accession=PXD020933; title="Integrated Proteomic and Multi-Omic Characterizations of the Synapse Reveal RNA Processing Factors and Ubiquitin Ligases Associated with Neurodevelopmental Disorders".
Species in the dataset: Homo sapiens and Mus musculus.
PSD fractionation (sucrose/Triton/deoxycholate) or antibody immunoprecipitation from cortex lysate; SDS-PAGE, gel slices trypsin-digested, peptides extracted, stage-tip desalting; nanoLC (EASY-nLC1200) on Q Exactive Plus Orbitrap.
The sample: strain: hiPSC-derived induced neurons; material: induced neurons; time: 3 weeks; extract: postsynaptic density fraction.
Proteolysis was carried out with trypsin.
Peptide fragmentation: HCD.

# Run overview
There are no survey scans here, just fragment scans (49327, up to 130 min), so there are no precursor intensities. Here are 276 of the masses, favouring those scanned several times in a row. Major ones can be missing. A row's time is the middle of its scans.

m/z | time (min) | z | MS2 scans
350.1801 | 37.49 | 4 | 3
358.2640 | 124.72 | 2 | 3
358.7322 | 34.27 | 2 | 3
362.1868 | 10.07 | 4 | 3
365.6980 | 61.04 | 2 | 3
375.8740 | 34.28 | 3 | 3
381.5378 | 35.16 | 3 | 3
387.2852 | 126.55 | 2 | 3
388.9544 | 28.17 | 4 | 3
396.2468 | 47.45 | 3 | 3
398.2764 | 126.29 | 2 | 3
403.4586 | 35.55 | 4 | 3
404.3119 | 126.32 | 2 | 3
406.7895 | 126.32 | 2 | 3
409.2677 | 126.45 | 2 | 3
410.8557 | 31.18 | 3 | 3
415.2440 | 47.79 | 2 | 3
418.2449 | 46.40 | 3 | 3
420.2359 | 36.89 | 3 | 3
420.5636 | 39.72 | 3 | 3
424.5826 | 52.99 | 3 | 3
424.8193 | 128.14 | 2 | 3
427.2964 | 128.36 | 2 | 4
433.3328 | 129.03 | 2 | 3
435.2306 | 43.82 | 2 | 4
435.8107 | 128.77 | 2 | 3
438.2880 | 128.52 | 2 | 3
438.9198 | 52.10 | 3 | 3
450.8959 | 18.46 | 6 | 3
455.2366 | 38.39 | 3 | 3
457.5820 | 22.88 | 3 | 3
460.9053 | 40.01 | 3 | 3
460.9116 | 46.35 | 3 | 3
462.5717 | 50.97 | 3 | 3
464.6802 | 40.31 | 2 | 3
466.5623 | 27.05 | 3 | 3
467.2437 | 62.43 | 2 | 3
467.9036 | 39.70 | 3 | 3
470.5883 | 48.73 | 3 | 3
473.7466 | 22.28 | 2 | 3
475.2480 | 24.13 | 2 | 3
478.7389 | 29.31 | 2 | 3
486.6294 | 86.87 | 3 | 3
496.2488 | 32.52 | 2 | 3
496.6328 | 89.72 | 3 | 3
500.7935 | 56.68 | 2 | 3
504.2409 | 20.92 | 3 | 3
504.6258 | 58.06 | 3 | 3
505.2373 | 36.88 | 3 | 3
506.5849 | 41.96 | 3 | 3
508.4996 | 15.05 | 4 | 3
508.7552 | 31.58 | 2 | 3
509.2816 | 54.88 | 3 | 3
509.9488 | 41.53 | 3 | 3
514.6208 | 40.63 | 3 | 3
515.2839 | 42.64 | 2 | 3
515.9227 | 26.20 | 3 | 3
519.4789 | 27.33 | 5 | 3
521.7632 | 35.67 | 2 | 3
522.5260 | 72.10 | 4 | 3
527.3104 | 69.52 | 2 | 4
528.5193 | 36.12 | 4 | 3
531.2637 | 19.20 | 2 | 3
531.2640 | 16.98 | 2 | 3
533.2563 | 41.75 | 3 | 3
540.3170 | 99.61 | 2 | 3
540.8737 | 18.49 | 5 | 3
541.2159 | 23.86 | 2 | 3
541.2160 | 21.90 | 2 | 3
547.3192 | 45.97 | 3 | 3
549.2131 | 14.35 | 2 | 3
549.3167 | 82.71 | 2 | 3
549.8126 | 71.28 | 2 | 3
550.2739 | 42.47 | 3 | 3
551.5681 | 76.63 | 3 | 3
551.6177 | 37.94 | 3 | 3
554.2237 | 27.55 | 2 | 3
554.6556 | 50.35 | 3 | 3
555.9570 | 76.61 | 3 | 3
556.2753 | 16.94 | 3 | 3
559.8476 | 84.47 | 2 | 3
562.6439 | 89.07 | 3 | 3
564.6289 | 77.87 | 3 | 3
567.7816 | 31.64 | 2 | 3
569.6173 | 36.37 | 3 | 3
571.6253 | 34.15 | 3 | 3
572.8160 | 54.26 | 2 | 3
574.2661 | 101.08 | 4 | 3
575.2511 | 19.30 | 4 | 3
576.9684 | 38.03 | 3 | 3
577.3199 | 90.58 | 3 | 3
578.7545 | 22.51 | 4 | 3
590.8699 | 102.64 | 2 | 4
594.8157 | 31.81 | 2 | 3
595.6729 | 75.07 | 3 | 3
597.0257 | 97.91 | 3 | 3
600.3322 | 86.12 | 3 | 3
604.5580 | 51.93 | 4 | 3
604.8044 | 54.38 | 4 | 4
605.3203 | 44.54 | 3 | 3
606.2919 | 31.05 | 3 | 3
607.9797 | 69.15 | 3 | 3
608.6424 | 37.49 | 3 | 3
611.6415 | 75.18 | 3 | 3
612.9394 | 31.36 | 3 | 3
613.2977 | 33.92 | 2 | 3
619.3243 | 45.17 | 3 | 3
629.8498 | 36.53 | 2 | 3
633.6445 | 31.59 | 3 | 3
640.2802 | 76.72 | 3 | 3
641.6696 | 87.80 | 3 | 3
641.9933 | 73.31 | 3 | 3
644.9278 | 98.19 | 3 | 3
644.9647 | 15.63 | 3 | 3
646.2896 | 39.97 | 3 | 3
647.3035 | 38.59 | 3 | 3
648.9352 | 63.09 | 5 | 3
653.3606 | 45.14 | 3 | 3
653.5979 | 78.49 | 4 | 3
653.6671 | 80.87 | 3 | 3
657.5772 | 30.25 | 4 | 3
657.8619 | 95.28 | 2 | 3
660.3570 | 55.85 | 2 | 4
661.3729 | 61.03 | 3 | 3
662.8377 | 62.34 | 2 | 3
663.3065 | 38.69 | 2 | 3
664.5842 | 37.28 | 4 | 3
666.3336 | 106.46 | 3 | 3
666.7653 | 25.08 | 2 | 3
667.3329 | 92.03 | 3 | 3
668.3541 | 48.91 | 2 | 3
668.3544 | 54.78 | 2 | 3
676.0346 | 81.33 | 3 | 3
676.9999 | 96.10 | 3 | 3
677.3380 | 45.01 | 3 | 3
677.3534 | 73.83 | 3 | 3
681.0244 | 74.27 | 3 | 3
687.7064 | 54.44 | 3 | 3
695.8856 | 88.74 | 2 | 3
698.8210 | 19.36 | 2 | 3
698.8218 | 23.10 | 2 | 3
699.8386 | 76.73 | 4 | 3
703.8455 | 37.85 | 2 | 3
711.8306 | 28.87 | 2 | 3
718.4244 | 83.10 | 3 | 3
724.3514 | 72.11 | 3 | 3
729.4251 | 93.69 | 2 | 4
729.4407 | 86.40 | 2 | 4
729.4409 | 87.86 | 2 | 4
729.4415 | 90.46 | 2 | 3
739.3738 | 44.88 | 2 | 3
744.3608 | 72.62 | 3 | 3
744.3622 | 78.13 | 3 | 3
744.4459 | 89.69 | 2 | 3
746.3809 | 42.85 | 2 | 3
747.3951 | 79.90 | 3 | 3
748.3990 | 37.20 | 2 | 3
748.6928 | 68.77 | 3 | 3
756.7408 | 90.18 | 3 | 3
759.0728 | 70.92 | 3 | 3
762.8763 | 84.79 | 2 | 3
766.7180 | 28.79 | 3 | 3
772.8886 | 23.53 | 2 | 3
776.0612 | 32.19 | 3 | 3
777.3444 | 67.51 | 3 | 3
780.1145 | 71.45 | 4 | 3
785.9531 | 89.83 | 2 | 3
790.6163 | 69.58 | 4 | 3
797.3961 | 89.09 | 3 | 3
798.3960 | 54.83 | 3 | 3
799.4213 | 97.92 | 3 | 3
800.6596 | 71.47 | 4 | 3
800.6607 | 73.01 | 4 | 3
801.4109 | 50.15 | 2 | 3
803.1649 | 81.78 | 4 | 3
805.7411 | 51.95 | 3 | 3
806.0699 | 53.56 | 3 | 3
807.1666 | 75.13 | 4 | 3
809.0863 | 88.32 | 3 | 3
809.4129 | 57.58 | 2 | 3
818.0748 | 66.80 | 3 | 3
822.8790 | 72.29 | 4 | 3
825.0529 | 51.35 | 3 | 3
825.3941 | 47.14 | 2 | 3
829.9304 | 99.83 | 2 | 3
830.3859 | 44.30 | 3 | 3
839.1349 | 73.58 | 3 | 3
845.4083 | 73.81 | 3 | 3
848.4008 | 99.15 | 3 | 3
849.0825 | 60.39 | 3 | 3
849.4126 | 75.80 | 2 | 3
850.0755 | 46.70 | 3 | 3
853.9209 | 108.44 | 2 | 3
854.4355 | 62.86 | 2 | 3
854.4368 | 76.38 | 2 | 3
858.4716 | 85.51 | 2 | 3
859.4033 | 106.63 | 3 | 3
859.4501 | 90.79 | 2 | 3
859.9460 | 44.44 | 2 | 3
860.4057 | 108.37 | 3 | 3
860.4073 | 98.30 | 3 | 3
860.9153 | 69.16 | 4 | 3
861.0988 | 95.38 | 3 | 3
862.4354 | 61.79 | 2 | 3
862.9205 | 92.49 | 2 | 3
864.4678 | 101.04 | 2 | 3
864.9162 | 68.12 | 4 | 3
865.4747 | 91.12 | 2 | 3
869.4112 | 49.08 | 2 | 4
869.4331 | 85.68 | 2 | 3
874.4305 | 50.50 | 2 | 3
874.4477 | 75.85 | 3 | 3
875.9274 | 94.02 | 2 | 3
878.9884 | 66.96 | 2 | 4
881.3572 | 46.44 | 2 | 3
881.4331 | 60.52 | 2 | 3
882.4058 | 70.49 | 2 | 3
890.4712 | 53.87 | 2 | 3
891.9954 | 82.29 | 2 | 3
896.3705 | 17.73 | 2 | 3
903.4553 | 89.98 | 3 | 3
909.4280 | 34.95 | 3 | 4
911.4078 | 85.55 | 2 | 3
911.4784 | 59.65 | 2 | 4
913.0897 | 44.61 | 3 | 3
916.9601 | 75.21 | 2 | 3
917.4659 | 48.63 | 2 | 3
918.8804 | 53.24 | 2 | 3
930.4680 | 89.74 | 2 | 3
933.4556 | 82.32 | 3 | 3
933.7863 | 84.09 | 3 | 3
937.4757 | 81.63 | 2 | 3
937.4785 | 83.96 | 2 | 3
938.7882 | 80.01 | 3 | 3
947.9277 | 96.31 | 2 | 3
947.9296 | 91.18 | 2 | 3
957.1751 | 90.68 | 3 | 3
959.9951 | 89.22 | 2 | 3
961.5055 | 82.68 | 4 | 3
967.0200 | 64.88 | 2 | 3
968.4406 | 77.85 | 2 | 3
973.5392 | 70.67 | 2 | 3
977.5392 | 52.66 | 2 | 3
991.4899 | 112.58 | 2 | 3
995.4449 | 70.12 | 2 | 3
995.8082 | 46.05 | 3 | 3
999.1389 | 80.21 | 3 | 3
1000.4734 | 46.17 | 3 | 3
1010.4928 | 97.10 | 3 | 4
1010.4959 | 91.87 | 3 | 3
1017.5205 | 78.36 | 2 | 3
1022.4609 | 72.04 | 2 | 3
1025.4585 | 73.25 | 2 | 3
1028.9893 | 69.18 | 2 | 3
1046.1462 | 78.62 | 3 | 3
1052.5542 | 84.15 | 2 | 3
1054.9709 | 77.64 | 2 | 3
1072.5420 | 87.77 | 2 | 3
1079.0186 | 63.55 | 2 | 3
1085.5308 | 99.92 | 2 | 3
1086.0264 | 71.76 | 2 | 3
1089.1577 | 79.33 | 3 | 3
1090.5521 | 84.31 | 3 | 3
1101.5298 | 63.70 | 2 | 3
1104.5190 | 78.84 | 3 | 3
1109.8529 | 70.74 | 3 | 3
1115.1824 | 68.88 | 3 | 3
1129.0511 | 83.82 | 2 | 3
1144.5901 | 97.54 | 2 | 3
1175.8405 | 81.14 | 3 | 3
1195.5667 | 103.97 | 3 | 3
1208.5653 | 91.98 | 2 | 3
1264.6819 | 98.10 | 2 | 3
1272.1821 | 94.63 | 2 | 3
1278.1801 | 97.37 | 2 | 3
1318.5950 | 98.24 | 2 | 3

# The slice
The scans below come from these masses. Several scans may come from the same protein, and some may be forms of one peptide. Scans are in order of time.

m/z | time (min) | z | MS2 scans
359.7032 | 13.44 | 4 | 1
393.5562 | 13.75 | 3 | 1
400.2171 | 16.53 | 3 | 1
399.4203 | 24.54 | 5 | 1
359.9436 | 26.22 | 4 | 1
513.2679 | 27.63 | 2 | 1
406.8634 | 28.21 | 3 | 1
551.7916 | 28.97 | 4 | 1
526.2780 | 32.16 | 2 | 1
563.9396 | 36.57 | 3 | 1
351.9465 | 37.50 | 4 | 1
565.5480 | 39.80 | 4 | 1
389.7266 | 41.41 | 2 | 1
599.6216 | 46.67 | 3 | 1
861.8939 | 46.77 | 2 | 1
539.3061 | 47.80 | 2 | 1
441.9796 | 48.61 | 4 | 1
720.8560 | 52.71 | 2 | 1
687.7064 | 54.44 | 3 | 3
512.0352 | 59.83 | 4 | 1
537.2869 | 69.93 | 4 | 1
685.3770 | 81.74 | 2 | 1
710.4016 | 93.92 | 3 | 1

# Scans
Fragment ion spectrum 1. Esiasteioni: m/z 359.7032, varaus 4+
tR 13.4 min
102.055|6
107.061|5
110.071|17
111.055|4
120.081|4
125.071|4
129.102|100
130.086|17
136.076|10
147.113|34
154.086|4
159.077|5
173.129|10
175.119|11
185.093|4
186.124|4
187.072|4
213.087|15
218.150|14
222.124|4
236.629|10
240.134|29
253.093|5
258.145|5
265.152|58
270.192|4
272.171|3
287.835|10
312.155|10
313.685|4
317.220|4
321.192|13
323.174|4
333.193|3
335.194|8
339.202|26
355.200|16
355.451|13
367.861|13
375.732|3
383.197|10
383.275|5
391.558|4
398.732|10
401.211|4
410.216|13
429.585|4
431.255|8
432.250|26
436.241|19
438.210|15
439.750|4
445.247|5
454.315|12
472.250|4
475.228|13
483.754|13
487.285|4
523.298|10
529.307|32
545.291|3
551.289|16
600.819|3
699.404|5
Sequence: EKVLGKDHPDVAK
Estimated confidence: 99%
Protein: Kinesin light chain 1 (KLC1, Q07866)
Peak annotations:
a1: 102.055
imm(H): 110.071
y1-H2O: 129.102
y1-NH3: 130.086
y1: 147.113
int. PD-CO: 185.093
int. GK: 186.124
int. PD: 213.087
y2: 218.150
b2-H2O: 240.134
int. DH: 253.093
b2: 258.145
y5(2+): 265.152
int. PDV: 312.155
y3: 317.220
b3-H2O: 339.202
p-H2O(4+): 355.200
p-NH3(4+): 355.451
y4: 432.250
int. GKDH: 438.210
b8-H2O(2+): 445.247
y9(2+): 483.754
b10-H2O(2+): 551.289
b11-H2O(2+): 600.819

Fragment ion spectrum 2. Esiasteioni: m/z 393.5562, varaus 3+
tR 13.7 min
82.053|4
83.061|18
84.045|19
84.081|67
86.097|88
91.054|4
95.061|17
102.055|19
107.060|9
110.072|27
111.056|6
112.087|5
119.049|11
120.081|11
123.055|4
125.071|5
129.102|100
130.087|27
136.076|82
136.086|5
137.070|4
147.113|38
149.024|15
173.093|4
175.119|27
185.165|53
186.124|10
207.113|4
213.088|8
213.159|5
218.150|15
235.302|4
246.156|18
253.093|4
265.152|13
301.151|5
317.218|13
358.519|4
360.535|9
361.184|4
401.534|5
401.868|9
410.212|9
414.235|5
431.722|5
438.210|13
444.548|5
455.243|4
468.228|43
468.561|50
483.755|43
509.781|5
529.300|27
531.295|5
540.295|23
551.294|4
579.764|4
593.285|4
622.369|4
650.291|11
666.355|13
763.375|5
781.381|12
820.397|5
Relative to scan 1, this peptide measures about 257.14 Da lighter. Recurring here: scan 1's y1, y2, y3, y5(2+) and y9(2+).
Sequence: VLGKDHPDVAK
Estimated confidence: 99%
Protein: Kinesin light chain 1 (KLC1, Q07866)
Peak annotations:
imm(K-NH3): 84.081
imm(L/I): 86.097
imm(H): 110.072
y1-H2O: 129.102
y1-NH3: 130.087
y1: 147.113
a2: 185.165
b2: 213.159
y2: 218.150
y5(2+): 265.152
int. GKD: 301.151
y3: 317.218
y10(3+): 360.535
y4-H2O: 414.235
b8(2+): 431.722
int. GKDH: 438.210
y8(2+): 455.243
y9(2+): 483.755
y5: 529.300
y10-H2O(2+): 531.295
y10(2+): 540.295
y6: 666.355
y7-H2O: 763.375
y7: 781.381

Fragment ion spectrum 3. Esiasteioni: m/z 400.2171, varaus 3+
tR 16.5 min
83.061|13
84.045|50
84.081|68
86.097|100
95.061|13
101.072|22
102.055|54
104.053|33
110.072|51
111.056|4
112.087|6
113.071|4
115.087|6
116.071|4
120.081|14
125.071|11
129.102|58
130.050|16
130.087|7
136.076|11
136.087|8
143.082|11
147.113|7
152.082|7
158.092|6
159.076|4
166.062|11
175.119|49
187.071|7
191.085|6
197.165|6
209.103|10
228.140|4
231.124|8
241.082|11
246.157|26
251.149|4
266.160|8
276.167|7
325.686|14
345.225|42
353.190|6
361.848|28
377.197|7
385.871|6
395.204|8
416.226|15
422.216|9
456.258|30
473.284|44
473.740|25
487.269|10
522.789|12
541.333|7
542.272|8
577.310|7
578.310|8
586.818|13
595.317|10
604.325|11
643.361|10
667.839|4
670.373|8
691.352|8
Sequence: KHEISMQVAR
Estimated confidence: 99%
Protein: 1-acyl-sn-glycerol-3-phosphate acyltransferase delta (AGPAT4, Q9NRZ5)
Peak annotations:
imm(E-H2O): 84.045
imm(K-NH3): 84.081
imm(L/I): 86.097
imm(Q): 101.072
imm(E): 102.055
imm(M): 104.053
imm(H): 110.072
imm(R-NH3): 112.087
b2-NH3(2+): 125.071
y1-NH3: 158.092
y1: 175.119
y2: 246.157
b2: 266.160
y3: 345.225
b3-H2O: 377.197
b3: 395.204
y4-NH3: 456.258
y4: 473.284
b5-H2O: 577.310
b5: 595.317
y5: 604.325
y6: 691.352

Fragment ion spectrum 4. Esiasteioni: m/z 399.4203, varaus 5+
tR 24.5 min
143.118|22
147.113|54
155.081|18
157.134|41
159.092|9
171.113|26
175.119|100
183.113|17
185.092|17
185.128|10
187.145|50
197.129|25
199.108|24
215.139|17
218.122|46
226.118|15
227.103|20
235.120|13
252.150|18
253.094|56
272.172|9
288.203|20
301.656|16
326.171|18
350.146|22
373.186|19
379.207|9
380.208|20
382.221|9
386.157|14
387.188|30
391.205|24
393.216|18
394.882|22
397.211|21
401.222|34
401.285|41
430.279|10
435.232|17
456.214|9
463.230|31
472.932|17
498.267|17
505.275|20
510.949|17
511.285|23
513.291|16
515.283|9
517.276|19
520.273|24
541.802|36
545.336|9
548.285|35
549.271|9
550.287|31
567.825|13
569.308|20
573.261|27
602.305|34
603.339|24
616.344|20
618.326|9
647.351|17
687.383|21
Sequence: DHPLPEVAHVKHLSASQK
Estimated confidence: 90%
Protein: Cytochrome c oxidase subunit 4 isoform 1, mitochondrial (COX4I1, P13073)
Peak annotations:
y1: 147.113
b2: 253.094
b3: 350.146
b4: 463.230
y14(3+): 510.949
y14(3+) isotope: 511.285
y5: 520.273
b10(2+): 548.285
y10(2+): 567.825
y11(2+): 603.339

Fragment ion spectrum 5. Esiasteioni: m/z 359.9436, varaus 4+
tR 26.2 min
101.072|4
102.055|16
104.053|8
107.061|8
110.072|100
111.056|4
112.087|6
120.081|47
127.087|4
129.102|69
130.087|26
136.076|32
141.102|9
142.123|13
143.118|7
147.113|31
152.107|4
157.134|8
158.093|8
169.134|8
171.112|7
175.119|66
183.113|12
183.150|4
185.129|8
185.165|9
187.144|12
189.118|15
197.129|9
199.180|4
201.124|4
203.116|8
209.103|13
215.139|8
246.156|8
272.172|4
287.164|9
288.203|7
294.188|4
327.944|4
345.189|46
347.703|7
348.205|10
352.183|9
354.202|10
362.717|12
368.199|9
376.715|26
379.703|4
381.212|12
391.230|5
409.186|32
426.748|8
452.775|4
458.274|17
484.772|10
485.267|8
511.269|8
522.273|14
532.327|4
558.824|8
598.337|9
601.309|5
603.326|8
Sequence: M[Oxidation]LAHPLHVISM[Oxidation]R
Estimated confidence: 90%
Protein: Mitochondrial carrier homolog 1 (MTCH1, Q9NZJ7)
Peak annotations:
imm(M): 104.053
imm(H): 110.072
imm(R-NH3): 112.087
y1-NH3: 158.093
y1: 175.119
b2-CH4SO: 197.129
y3-CH4SO: 345.189
y6-CH4SO(2+): 347.703
int. HPL: 348.205
y6(2+): 379.703
y3: 409.186
y8-CH4SO(2+): 452.775
y4-CH4SO: 458.274
y8(2+): 484.772
int. HPLH: 485.267
y4: 522.273
y5-H2O: 603.326

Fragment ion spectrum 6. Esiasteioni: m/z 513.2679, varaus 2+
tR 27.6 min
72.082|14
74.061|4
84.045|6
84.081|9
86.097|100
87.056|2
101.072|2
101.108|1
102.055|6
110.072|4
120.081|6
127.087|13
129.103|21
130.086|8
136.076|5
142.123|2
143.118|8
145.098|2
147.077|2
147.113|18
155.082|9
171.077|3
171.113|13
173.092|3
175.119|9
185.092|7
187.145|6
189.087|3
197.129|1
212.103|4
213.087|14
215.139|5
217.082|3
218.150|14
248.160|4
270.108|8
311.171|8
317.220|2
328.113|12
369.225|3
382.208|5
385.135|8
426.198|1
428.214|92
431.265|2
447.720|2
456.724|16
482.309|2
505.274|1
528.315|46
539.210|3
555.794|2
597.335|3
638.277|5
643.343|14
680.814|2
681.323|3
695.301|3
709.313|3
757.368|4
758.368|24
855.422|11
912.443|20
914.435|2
Sequence: LGPDDPNVAK
Estimated confidence: 99%
Protein: Kinesin light chain 1 (KLC1, Q07866) (or a close relative)
Peak annotations:
imm(V): 72.082
imm(K-NH3): 84.081
imm(L/I): 86.097
imm(N): 87.056
imm(K): 101.108
int. GP-CO: 127.087
y1-H2O: 129.103
y1-NH3: 130.086
a2: 143.118
y1: 147.113
int. GP: 155.082
b2: 171.113
int. PD-CO: 185.092
int. PN: 212.103
int. PD: 213.087
y2: 218.150
int. GPD: 270.108
int. PNV: 311.171
y3: 317.220
int. PDD: 328.113
int. PNVA: 382.208
int. GPDD: 385.135
int. DPNV: 426.198
y8(2+): 428.214
y4: 431.265
y9-H2O(2+): 447.720
y9(2+): 456.724
y5: 528.315
int. PDDPN: 539.210
int. PDDPNV: 638.277
y6: 643.343
a7: 681.323
b7: 709.313
y7: 758.368
y8: 855.422
y9: 912.443

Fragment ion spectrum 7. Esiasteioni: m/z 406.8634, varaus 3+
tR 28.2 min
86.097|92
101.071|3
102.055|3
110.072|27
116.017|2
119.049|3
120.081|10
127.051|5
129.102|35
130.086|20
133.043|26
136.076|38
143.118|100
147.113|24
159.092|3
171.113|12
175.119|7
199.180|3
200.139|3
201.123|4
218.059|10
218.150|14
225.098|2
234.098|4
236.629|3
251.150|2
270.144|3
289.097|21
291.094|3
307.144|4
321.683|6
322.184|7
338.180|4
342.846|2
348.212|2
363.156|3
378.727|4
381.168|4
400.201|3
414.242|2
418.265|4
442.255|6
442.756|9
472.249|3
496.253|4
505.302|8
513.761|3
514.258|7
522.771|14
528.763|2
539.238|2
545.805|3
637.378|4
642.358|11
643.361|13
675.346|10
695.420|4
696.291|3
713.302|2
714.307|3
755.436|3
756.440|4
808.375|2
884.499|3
Sequence: YGWHPATVC[Carbamidomethyl]K
Estimated confidence: 90%
Protein: Mothers against decapentaplegic homolog 2 (SMAD2, Q15796) (or a close relative)
Peak annotations:
imm(H): 110.072
y1-H2O: 129.102
y1-NH3: 130.086
imm(C(cam)): 133.043
imm(Y): 136.076
y1: 147.113
imm(W): 159.092
y2: 307.144
y6(2+): 338.180
y6: 675.346

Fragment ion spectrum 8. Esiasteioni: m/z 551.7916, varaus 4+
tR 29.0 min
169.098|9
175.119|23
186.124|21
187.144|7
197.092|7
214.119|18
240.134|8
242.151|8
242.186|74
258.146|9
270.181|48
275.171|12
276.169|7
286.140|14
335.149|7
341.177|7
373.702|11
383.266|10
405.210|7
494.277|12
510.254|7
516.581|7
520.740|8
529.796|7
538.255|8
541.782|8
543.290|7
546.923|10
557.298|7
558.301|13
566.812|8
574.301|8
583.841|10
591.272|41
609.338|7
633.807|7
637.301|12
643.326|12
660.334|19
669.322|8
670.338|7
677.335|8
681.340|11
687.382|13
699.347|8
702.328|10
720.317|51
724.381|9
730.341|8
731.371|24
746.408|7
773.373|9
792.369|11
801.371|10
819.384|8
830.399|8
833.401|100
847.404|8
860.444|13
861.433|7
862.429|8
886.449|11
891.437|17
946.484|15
Sequence: no confident match

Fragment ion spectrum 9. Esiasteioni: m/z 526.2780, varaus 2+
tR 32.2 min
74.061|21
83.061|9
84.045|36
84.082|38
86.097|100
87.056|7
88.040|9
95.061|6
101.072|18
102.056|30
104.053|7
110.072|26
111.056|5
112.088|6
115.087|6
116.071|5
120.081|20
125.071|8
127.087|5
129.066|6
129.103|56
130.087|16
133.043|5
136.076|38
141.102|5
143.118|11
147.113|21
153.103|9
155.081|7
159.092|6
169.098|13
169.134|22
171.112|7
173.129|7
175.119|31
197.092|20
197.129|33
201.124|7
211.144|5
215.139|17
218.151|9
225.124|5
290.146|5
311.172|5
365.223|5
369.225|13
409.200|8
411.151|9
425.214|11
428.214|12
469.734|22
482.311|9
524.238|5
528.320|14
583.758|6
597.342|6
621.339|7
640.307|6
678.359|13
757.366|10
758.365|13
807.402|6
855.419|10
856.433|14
Compared with scan 6, the neutral mass is about 26.02 Da heavier. Shared peaks include that scan's y1, y2, y5, y7, y8 and y8(2+). Shifted by that mass: that scan's b2 to 197.129.
Sequence: [Delta:H(2)C(2)]-LGPDDPNVAK
Estimated confidence: 70%
Runners-up: other, 30%
Protein: Kinesin light chain 1 (KLC1, Q07866) (or a close relative), if the peptide is right
Peak annotations:
imm(K-NH3): 84.082
imm(L/I): 86.097
imm(N): 87.056
imm(D): 88.040
y1-H2O: 129.103
y1-NH3: 130.087
y1: 147.113
a2: 169.134
b2: 197.129
y2-NH3: 201.124
y2: 218.151
int. PNV: 311.172
b4: 409.200
y8(2+): 428.214
b5: 524.238
y5: 528.320
y7: 758.365
y8: 855.419

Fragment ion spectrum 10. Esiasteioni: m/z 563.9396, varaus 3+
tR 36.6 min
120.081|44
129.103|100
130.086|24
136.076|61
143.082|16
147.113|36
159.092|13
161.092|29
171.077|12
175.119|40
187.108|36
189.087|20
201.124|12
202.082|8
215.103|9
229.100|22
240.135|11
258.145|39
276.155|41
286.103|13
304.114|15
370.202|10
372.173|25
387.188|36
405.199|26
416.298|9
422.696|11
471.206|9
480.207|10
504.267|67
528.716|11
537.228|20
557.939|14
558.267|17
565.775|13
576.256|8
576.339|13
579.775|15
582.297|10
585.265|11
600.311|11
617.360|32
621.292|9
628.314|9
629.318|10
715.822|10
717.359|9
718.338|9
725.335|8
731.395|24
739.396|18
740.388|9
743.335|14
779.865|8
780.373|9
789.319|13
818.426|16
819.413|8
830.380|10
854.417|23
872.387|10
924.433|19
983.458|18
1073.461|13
Sequence: C[Pyro-carbamidomethyl]LKKDDESNLVEEK
Estimated confidence: 70%
Runners-up: other, 30%
Protein: Kinesin light chain 1 (KLC1, Q07866), if the peptide is right
Peak annotations:
y1-H2O: 129.103
y1-NH3: 130.086
y1: 147.113
int. SN: 202.082
a2: 229.100
y2-H2O: 258.145
y2: 276.155
b6(2+): 372.173
y3-H2O: 387.188
y3: 405.199
b8-H2O(2+): 471.206
b8(2+): 480.207
y4: 504.267
b9-NH3(2+): 528.716
b9(2+): 537.228
p-H2O(3+): 557.939
p-NH3(3+): 558.267
b10-NH3(2+): 585.265
y5: 617.360
b5: 628.314
y12(2+): 717.359
b6-H2O: 725.335
y6: 731.395
b6: 743.335
y7: 818.426
b7: 872.387
b9: 1073.461

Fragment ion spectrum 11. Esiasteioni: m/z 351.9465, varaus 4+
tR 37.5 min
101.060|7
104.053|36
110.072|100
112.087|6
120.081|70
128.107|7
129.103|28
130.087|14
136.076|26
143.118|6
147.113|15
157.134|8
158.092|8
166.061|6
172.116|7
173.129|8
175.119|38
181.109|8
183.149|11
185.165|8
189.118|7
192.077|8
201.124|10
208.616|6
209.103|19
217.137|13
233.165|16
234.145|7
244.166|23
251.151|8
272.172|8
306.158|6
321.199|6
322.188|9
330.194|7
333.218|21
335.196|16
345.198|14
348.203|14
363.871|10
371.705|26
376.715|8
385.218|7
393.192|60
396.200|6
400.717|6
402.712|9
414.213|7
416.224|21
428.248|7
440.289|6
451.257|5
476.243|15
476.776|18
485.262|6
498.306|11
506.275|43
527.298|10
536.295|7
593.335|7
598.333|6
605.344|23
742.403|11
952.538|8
Sequence: MLAHPLHVISMR
Estimated confidence: 99%
Protein: Mitochondrial carrier homolog 1 (MTCH1, Q9NZJ7)
Peak annotations:
imm(M): 104.053
imm(H): 110.072
imm(R-NH3): 112.087
y1-NH3: 158.092
int. IS-CO: 173.129
y1: 175.119
int. AH-CO: 181.109
int. IS: 201.124
int. AH: 209.103
a2: 217.137
int. LH: 251.151
y2: 306.158
int. LAH: 322.188
int. HPL: 348.203
y9(3+): 363.871
y6(2+): 371.705
y3: 393.192
b7(2+): 400.717
y7(2+): 428.248
y8(2+): 476.776
int. HPLH: 485.262
y4: 506.275
y9-H2O(2+): 536.295
y5: 605.344
y6: 742.403
y8: 952.538

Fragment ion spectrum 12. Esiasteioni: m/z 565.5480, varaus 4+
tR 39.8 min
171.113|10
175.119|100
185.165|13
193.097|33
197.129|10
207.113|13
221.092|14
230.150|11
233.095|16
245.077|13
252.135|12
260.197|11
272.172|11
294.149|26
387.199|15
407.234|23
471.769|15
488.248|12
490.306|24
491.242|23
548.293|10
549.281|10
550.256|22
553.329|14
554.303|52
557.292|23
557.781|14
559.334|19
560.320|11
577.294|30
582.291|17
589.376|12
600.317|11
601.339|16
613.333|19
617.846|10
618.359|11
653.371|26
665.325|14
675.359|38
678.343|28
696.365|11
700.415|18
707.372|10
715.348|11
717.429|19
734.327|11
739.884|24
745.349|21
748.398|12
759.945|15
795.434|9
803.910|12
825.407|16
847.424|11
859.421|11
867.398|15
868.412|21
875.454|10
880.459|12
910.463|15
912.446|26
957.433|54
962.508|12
Sequence: KLVHDKELAAEDEQVFLM[Oxidation]K
Estimated confidence: 90%
Protein: Cytoplasmic dynein 1 light intermediate chain 2 (DYNC1LI2, O43237)
Peak annotations:
y2-CH4SO: 230.150
y2: 294.149
y3: 407.234
y4-CH4SO: 490.306
b10(2+): 553.329
y4: 554.303
y5-CH4SO: 589.376
b11(2+): 617.846
y5: 653.371
b12(2+): 675.359
y6-CH4SO: 717.429
b13(2+): 739.884
b14(2+): 803.910
y14-NH3(2+): 825.407

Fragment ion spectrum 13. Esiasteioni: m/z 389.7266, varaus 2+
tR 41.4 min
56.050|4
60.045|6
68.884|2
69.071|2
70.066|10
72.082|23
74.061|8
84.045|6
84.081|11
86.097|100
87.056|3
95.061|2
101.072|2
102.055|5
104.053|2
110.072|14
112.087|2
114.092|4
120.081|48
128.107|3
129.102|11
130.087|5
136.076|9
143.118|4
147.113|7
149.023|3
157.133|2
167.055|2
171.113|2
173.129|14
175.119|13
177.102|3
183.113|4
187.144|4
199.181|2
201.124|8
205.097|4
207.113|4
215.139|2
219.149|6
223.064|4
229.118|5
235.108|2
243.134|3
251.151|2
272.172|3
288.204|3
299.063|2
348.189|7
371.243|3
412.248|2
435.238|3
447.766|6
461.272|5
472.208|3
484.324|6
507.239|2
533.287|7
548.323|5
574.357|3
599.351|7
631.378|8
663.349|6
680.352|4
Sequence: FGLLGGSK
Estimated confidence: 99%
Protein: 1-acyl-sn-glycerol-3-phosphate acyltransferase delta (AGPAT4, Q9NRZ5)
Peak annotations:
imm(S): 60.045
imm(K-NH3): 84.081
imm(L/I): 86.097
imm(F): 120.081
y1-H2O: 129.102
y1-NH3: 130.087
int. GL-CO: 143.118
y1: 147.113
int. GL: 171.113
a2: 177.102
b2: 205.097
y4: 348.189
y5: 461.272
y6: 574.357
y7: 631.378

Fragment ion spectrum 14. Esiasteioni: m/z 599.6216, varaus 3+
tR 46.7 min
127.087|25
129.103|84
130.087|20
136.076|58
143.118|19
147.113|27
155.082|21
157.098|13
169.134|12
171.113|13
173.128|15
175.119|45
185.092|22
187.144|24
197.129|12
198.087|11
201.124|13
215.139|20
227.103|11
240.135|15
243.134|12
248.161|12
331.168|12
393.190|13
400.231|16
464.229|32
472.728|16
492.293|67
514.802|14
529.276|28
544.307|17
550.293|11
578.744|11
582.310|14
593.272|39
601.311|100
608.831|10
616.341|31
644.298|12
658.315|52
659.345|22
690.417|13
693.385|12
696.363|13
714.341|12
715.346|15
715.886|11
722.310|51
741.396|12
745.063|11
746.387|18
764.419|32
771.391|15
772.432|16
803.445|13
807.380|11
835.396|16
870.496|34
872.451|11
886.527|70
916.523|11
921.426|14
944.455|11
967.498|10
Sequence: QGKFEAAETLEEAAM[Oxidation]R
Estimated confidence: 90%
Protein: Kinesin light chain 1 (KLC1, Q07866)
Peak annotations:
y1: 175.119
b6(2+): 331.168
y3: 393.190
y4-CH4SO: 400.231
y4: 464.229
b9-H2O(2+): 472.728
b10-H2O(2+): 529.276
y5: 593.272
b6-NH3: 644.298
b12-H2O(2+): 658.315
b7-NH3: 715.346
y6: 722.310
y7: 835.396
y8-CH4SO: 872.451
b9-H2O: 944.455

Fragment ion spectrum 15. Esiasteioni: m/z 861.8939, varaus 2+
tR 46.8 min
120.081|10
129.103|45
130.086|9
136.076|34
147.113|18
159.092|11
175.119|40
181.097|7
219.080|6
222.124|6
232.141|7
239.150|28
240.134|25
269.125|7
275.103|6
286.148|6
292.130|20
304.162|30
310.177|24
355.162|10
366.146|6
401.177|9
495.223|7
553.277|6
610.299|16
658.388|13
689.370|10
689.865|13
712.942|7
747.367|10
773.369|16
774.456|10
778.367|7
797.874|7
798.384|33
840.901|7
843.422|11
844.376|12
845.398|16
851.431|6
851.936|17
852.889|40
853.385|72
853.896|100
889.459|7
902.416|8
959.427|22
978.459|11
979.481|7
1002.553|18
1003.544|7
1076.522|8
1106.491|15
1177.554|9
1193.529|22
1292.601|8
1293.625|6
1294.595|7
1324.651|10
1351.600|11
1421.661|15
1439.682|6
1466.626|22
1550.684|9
Sequence: QKDGTSFGEYGGWYK
Estimated confidence: 99%
Protein: Kinesin light chain 1 (KLC1, Q07866)
Peak annotations:
imm(F): 120.081
y1-H2O: 129.103
y1-NH3: 130.086
imm(Y): 136.076
y1: 147.113
imm(W): 159.092
b2-H2O: 239.150
b2-NH3: 240.134
int. SFG: 292.130
y2: 310.177
b3-NH3: 355.162
y4: 553.277
y5: 610.299
y6: 773.369
p-H2O(2+): 852.889
p-NH3(2+): 853.385
y7: 902.416
y8: 959.427
y9: 1106.491
y10: 1193.529
y12: 1351.600
y13: 1466.626

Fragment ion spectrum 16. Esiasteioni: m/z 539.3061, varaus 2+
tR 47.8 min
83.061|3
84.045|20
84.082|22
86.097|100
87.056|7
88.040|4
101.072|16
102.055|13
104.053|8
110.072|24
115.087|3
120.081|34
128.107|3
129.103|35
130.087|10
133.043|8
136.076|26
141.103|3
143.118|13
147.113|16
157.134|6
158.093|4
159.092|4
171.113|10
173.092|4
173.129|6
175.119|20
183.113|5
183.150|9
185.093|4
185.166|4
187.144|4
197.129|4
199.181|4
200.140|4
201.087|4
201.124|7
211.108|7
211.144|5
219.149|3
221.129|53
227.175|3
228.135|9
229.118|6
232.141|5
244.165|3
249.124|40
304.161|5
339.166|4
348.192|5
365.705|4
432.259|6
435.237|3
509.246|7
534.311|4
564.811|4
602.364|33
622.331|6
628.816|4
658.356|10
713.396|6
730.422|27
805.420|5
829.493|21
Sequence: TFVQGLTVGR
Estimated confidence: 99%
Protein: Glypican-6 (GPC6, Q9Y625)
Peak annotations:
imm(Q-NH3): 84.045
imm(L/I): 86.097
imm(Q): 101.072
imm(F): 120.081
int. GL-CO: 143.118
y1-NH3: 158.093
int. GL: 171.113
int. TV-CO: 173.129
y1: 175.119
int. TV-H2O: 183.113
int. VQ-CO: 200.140
int. TV: 201.124
a2: 221.129
int. VQ: 228.135
y2: 232.141
b2: 249.124
b3: 348.192
y4: 432.259
y6: 602.364
y7-NH3: 713.396
y7: 730.422
y8: 829.493

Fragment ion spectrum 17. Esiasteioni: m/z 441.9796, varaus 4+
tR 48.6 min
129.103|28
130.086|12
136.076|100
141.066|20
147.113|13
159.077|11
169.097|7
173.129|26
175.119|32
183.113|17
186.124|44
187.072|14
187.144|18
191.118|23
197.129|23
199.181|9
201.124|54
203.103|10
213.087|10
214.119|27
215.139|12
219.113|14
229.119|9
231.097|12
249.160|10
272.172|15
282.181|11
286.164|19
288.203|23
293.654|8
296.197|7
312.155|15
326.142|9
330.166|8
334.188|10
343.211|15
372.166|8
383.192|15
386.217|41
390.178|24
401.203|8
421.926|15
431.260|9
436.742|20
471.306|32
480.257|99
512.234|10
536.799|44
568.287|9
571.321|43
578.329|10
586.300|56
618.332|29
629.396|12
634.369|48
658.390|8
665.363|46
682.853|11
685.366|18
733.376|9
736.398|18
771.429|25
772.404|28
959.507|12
Sequence: ADLTEYLSTHYKAPR
Estimated confidence: 99%
Protein: Cytochrome b-c1 complex subunit 1, mitochondrial (UQCRC1, P31930)
Peak annotations:
imm(Y): 136.076
a2: 159.077
int. AP: 169.097
int. LS-CO: 173.129
y1: 175.119
int. LS-H2O: 183.113
b2: 187.072
int. LT-CO: 187.144
int. LT-H2O: 197.129
int. LS: 201.124
int. TE-CO: 203.103
int. TE-H2O: 213.087
int. LT: 215.139
int. DL: 229.119
int. TE: 231.097
y2: 272.172
int. DLT-H2O: 312.155
int. DLT: 330.166
y3: 343.211
b4-H2O: 383.192
y6(2+): 386.217
b4: 401.203
y7(2+): 436.742
y4: 471.306
y8(2+): 480.257
b5-H2O: 512.234
y9(2+): 536.799
y10(2+): 618.332
y5: 634.369
y11(2+): 682.853
y12(2+): 733.376
y6: 771.429
y8: 959.507

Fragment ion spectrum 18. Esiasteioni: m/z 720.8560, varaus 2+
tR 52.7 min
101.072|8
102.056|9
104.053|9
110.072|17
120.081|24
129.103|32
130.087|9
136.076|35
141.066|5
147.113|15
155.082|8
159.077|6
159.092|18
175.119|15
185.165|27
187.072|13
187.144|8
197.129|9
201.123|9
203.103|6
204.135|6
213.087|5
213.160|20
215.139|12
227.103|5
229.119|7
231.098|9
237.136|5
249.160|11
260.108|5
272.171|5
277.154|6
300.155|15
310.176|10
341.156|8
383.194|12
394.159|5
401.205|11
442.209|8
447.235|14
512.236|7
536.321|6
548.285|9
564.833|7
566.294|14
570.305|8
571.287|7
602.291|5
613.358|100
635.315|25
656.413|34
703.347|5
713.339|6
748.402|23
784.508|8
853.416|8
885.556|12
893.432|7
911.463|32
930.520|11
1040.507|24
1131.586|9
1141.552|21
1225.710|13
Compared with scan 17, the neutral mass is about 324.19 Da lighter. Recurring here: scan 17's b2 and b4. Moved by the same mass, divided by the ion's charge: that scan's y4 to 147.113 (y1 here), y5 to 310.176 (y2 here), y6 to 447.235 (y3 here), y8 to 635.315 (y5 here), y12(2+) to 571.287 (y9(2+) here).
Sequence: ADLTEYLSTHYK
Estimated confidence: 99%
Protein: Cytochrome b-c1 complex subunit 1, mitochondrial (UQCRC1, P31930)
Peak annotations:
imm(E): 102.056
imm(H): 110.072
y1-H2O: 129.103
y1-NH3: 130.087
imm(Y): 136.076
y1: 147.113
a2: 159.077
b2: 187.072
b3: 300.155
y2: 310.176
b4-H2O: 383.194
int. TEY: 394.159
b4: 401.205
y3: 447.235
b5-H2O: 512.236
y4: 548.285
y9(2+): 571.287
y5: 635.315
y6: 748.402
b8: 893.432
y7: 911.463
y8: 1040.507
y9: 1141.552

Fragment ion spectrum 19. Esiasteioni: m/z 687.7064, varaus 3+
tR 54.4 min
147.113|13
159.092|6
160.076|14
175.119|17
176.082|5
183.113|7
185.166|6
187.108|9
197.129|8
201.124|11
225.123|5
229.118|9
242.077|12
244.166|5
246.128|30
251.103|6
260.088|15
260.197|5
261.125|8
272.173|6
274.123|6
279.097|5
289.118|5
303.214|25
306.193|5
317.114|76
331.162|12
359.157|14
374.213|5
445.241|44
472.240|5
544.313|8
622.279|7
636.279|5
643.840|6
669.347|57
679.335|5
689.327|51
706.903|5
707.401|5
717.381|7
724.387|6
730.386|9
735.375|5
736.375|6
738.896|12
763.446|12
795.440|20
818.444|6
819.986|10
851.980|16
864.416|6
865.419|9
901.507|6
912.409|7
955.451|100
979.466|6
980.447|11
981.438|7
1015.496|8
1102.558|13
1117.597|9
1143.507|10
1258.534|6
Sequence: GSDVIIM[Oxidation]LVGNKTDLADKR
Estimated confidence: 99%
Protein: Ras-related protein Rab-6B (RAB6B, Q9NRW1) (or a close relative)
Peak annotations:
y1: 175.119
b3-H2O: 242.077
b3: 260.088
y2: 303.214
a4: 331.162
b4: 359.157
int. IIM[Oxidation]: 374.213
b5: 472.240
y13(2+): 738.896
y14(2+): 795.440
y7: 818.444
y15-CH4SO(2+): 819.986
y15(2+): 851.980
y16(2+): 901.507
y10: 1117.597

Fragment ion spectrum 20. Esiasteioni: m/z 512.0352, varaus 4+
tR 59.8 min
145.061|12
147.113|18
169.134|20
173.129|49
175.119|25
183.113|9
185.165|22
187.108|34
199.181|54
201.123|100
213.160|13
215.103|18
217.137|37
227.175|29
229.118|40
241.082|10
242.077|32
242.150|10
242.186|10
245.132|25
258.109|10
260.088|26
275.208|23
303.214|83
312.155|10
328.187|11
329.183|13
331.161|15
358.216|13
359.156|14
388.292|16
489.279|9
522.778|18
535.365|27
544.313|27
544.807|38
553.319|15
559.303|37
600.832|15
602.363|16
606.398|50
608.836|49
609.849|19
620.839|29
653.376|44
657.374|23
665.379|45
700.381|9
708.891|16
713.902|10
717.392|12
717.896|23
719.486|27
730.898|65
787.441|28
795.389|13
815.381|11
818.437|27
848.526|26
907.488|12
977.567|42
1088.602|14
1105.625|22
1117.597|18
Relative to scan 19, this peptide measures about 15.99 Da lighter. Recurring here: that scan's b3, b4, y1, y2, y7 and y10. Shifted by that mass, divided by the ion's charge: scan 19's y13(2+) to 730.898, y14(2+) to 787.441.
Sequence: GSDVIIMLVGNKTDLADKR
Estimated confidence: 99%
Protein: Ras-related protein Rab-6B (RAB6B, Q9NRW1) (or a close relative)
Peak annotations:
b2: 145.061
y1: 175.119
b3-H2O: 242.077
b3: 260.088
y2: 303.214
int. DVI: 328.187
a4: 331.161
int. IIM: 358.216
b4: 359.156
y4: 489.279
y10(2+): 559.303
y5: 602.363
y11(2+): 608.836
y12(2+): 665.379
y6: 717.392
y13(2+): 730.898
y14(2+): 787.441
y7: 818.437
y10: 1117.597

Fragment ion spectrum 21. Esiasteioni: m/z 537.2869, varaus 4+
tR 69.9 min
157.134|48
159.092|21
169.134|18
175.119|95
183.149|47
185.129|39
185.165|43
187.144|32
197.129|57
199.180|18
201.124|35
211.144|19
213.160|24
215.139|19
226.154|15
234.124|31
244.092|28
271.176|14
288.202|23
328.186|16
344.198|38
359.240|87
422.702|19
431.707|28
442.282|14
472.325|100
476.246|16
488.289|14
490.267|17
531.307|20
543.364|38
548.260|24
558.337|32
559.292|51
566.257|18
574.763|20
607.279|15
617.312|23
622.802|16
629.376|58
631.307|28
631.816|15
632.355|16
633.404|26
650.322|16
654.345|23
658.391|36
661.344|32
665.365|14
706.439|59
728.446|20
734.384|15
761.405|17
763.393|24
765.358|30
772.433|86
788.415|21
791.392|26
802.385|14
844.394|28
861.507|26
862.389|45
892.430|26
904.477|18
Sequence: DQNKYKDAANLLNDALAIR
Estimated confidence: 99%
Protein: Kinesin light chain 1 (KLC1, Q07866)
Peak annotations:
y1: 175.119
b2: 244.092
y2-NH3: 271.176
y2: 288.202
y3: 359.240
y4: 472.325
y5: 543.364
b10-NH3(2+): 566.257
b10(2+): 574.763
b11-NH3(2+): 622.802
b11(2+): 631.307
y6: 658.391
y7: 772.433
b14(2+): 802.385
b7: 892.430

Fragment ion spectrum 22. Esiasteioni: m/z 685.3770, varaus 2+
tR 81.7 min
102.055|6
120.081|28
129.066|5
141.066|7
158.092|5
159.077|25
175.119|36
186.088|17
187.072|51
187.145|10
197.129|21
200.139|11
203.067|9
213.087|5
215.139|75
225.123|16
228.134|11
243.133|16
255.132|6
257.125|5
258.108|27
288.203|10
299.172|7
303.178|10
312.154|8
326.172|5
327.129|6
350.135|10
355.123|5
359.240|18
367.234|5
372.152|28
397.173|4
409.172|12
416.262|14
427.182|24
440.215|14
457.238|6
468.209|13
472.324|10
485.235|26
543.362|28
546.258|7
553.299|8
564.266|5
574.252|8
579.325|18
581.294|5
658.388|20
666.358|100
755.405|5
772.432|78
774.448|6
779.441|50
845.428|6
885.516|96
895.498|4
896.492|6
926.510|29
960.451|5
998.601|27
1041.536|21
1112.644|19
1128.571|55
Compared with scan 21, this peptide measures about 776.38 Da lighter. Shared peaks include that scan's y1, y2, y3, y4, y5, y6 and y7.
Sequence: DAANLLNDALAIR
Estimated confidence: 99%
Protein: Kinesin light chain 1 (KLC1, Q07866)
Peak annotations:
y1-NH3: 158.092
a2: 159.077
y1: 175.119
int. AN: 186.088
b2: 187.072
int. NL-CO: 200.139
int. NL: 228.134
int. AAN: 257.125
b3: 258.108
y2: 288.203
int. ANL: 299.172
b4-NH3: 355.123
y3: 359.240
b4: 372.152
a5: 457.238
b5-NH3: 468.209
y4: 472.324
b5: 485.235
y5: 543.362
b6-NH3: 581.294
y6: 658.388
y7-NH3: 755.405
y7: 772.432
y8: 885.516
y9: 998.601
y10: 1112.644
Further peaks fit a co-eluting peptide: ELSDFISYLQR (2+, m/z 685.85): b2 243.133, y2 303.178, y3 416.262, y4 579.325, y5 666.358, y6 779.441, y7 926.510, y8 1041.536, y9 1128.571

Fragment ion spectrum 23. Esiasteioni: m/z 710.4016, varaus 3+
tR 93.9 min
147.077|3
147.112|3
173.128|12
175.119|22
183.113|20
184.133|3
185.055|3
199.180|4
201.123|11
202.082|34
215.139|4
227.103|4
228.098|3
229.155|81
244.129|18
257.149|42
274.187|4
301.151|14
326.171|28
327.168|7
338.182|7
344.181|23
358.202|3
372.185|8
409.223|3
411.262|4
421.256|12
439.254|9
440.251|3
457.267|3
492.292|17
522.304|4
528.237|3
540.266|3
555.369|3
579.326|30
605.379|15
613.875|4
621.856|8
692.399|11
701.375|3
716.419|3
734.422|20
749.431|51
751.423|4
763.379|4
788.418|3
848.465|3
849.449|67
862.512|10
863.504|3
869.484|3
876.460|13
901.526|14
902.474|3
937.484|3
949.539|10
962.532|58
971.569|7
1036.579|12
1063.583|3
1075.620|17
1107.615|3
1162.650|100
Sequence: no confident match
Seems to contain ions of: SNVASSAAC[Carbamidomethyl]SSASSLGLGLAYR (3+, m/z 710.35): y1 175.119, b2 202.082, b3 301.151, y2 338.182, b4 372.185, y3 409.223, y4 522.304, y5 579.326, y7 749.431, y8 862.512, y10 1036.579, y11 1107.615

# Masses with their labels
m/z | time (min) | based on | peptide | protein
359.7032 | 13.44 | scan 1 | EKVLGKDHPDVAK | KLC1
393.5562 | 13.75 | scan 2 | VLGKDHPDVAK | KLC1
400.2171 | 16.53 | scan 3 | KHEISMQVAR | AGPAT4
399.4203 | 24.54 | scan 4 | DHPLPEVAHVKHLSASQK | COX4I1
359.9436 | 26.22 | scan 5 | M[Oxidation]LAHPLHVISM[Oxidation]R | MTCH1
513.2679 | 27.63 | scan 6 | LGPDDPNVAK | KLC1 (or a close relative)
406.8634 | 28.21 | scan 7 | YGWHPATVC[Carbamidomethyl]K | SMAD2 (or a close relative)
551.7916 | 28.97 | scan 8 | unknown | -
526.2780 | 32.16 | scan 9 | [Delta:H(2)C(2)]-LGPDDPNVAK (uncertain) | KLC1 (or a close relative), if the peptide is right
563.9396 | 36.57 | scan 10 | C[Pyro-carbamidomethyl]LKKDDESNLVEEK (uncertain) | KLC1, if the peptide is right
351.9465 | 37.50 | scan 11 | MLAHPLHVISMR | MTCH1
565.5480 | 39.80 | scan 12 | KLVHDKELAAEDEQVFLM[Oxidation]K | DYNC1LI2
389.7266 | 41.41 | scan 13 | FGLLGGSK | AGPAT4
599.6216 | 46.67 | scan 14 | QGKFEAAETLEEAAM[Oxidation]R | KLC1
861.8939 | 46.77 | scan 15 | QKDGTSFGEYGGWYK | KLC1
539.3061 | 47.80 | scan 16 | TFVQGLTVGR | GPC6
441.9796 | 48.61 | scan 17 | ADLTEYLSTHYKAPR | UQCRC1
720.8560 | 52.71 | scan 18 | ADLTEYLSTHYK | UQCRC1
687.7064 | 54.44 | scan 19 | GSDVIIM[Oxidation]LVGNKTDLADKR | RAB6B (or a close relative)
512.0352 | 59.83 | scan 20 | GSDVIIMLVGNKTDLADKR | RAB6B (or a close relative)
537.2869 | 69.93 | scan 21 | DQNKYKDAANLLNDALAIR | KLC1
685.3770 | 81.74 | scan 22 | DAANLLNDALAIR | KLC1
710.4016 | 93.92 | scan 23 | unknown | -

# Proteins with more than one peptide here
- Scans 1, 2, 6, 14, 15, 21 and 22: 7 peptides of Kinesin light chain 1 (KLC1, Q07866). These scans cover residues 267-285, 328-340, 373-382, 440-454 and 477-492 of its 573 residues. 1 of the peptides could also come from a close relative. Scans 9 and 10 may belong here too.
- Scans 3 and 13: 2 peptides of 1-acyl-sn-glycerol-3-phosphate acyltransferase delta (AGPAT4, Q9NRZ5). These scans cover residues 112-119 and 184-193 of its 378 residues.
- Scans 17 and 18: 2 peptides of Cytochrome b-c1 complex subunit 1, mitochondrial (UQCRC1, P31930). These scans cover residues 214-228 of its 480 residues.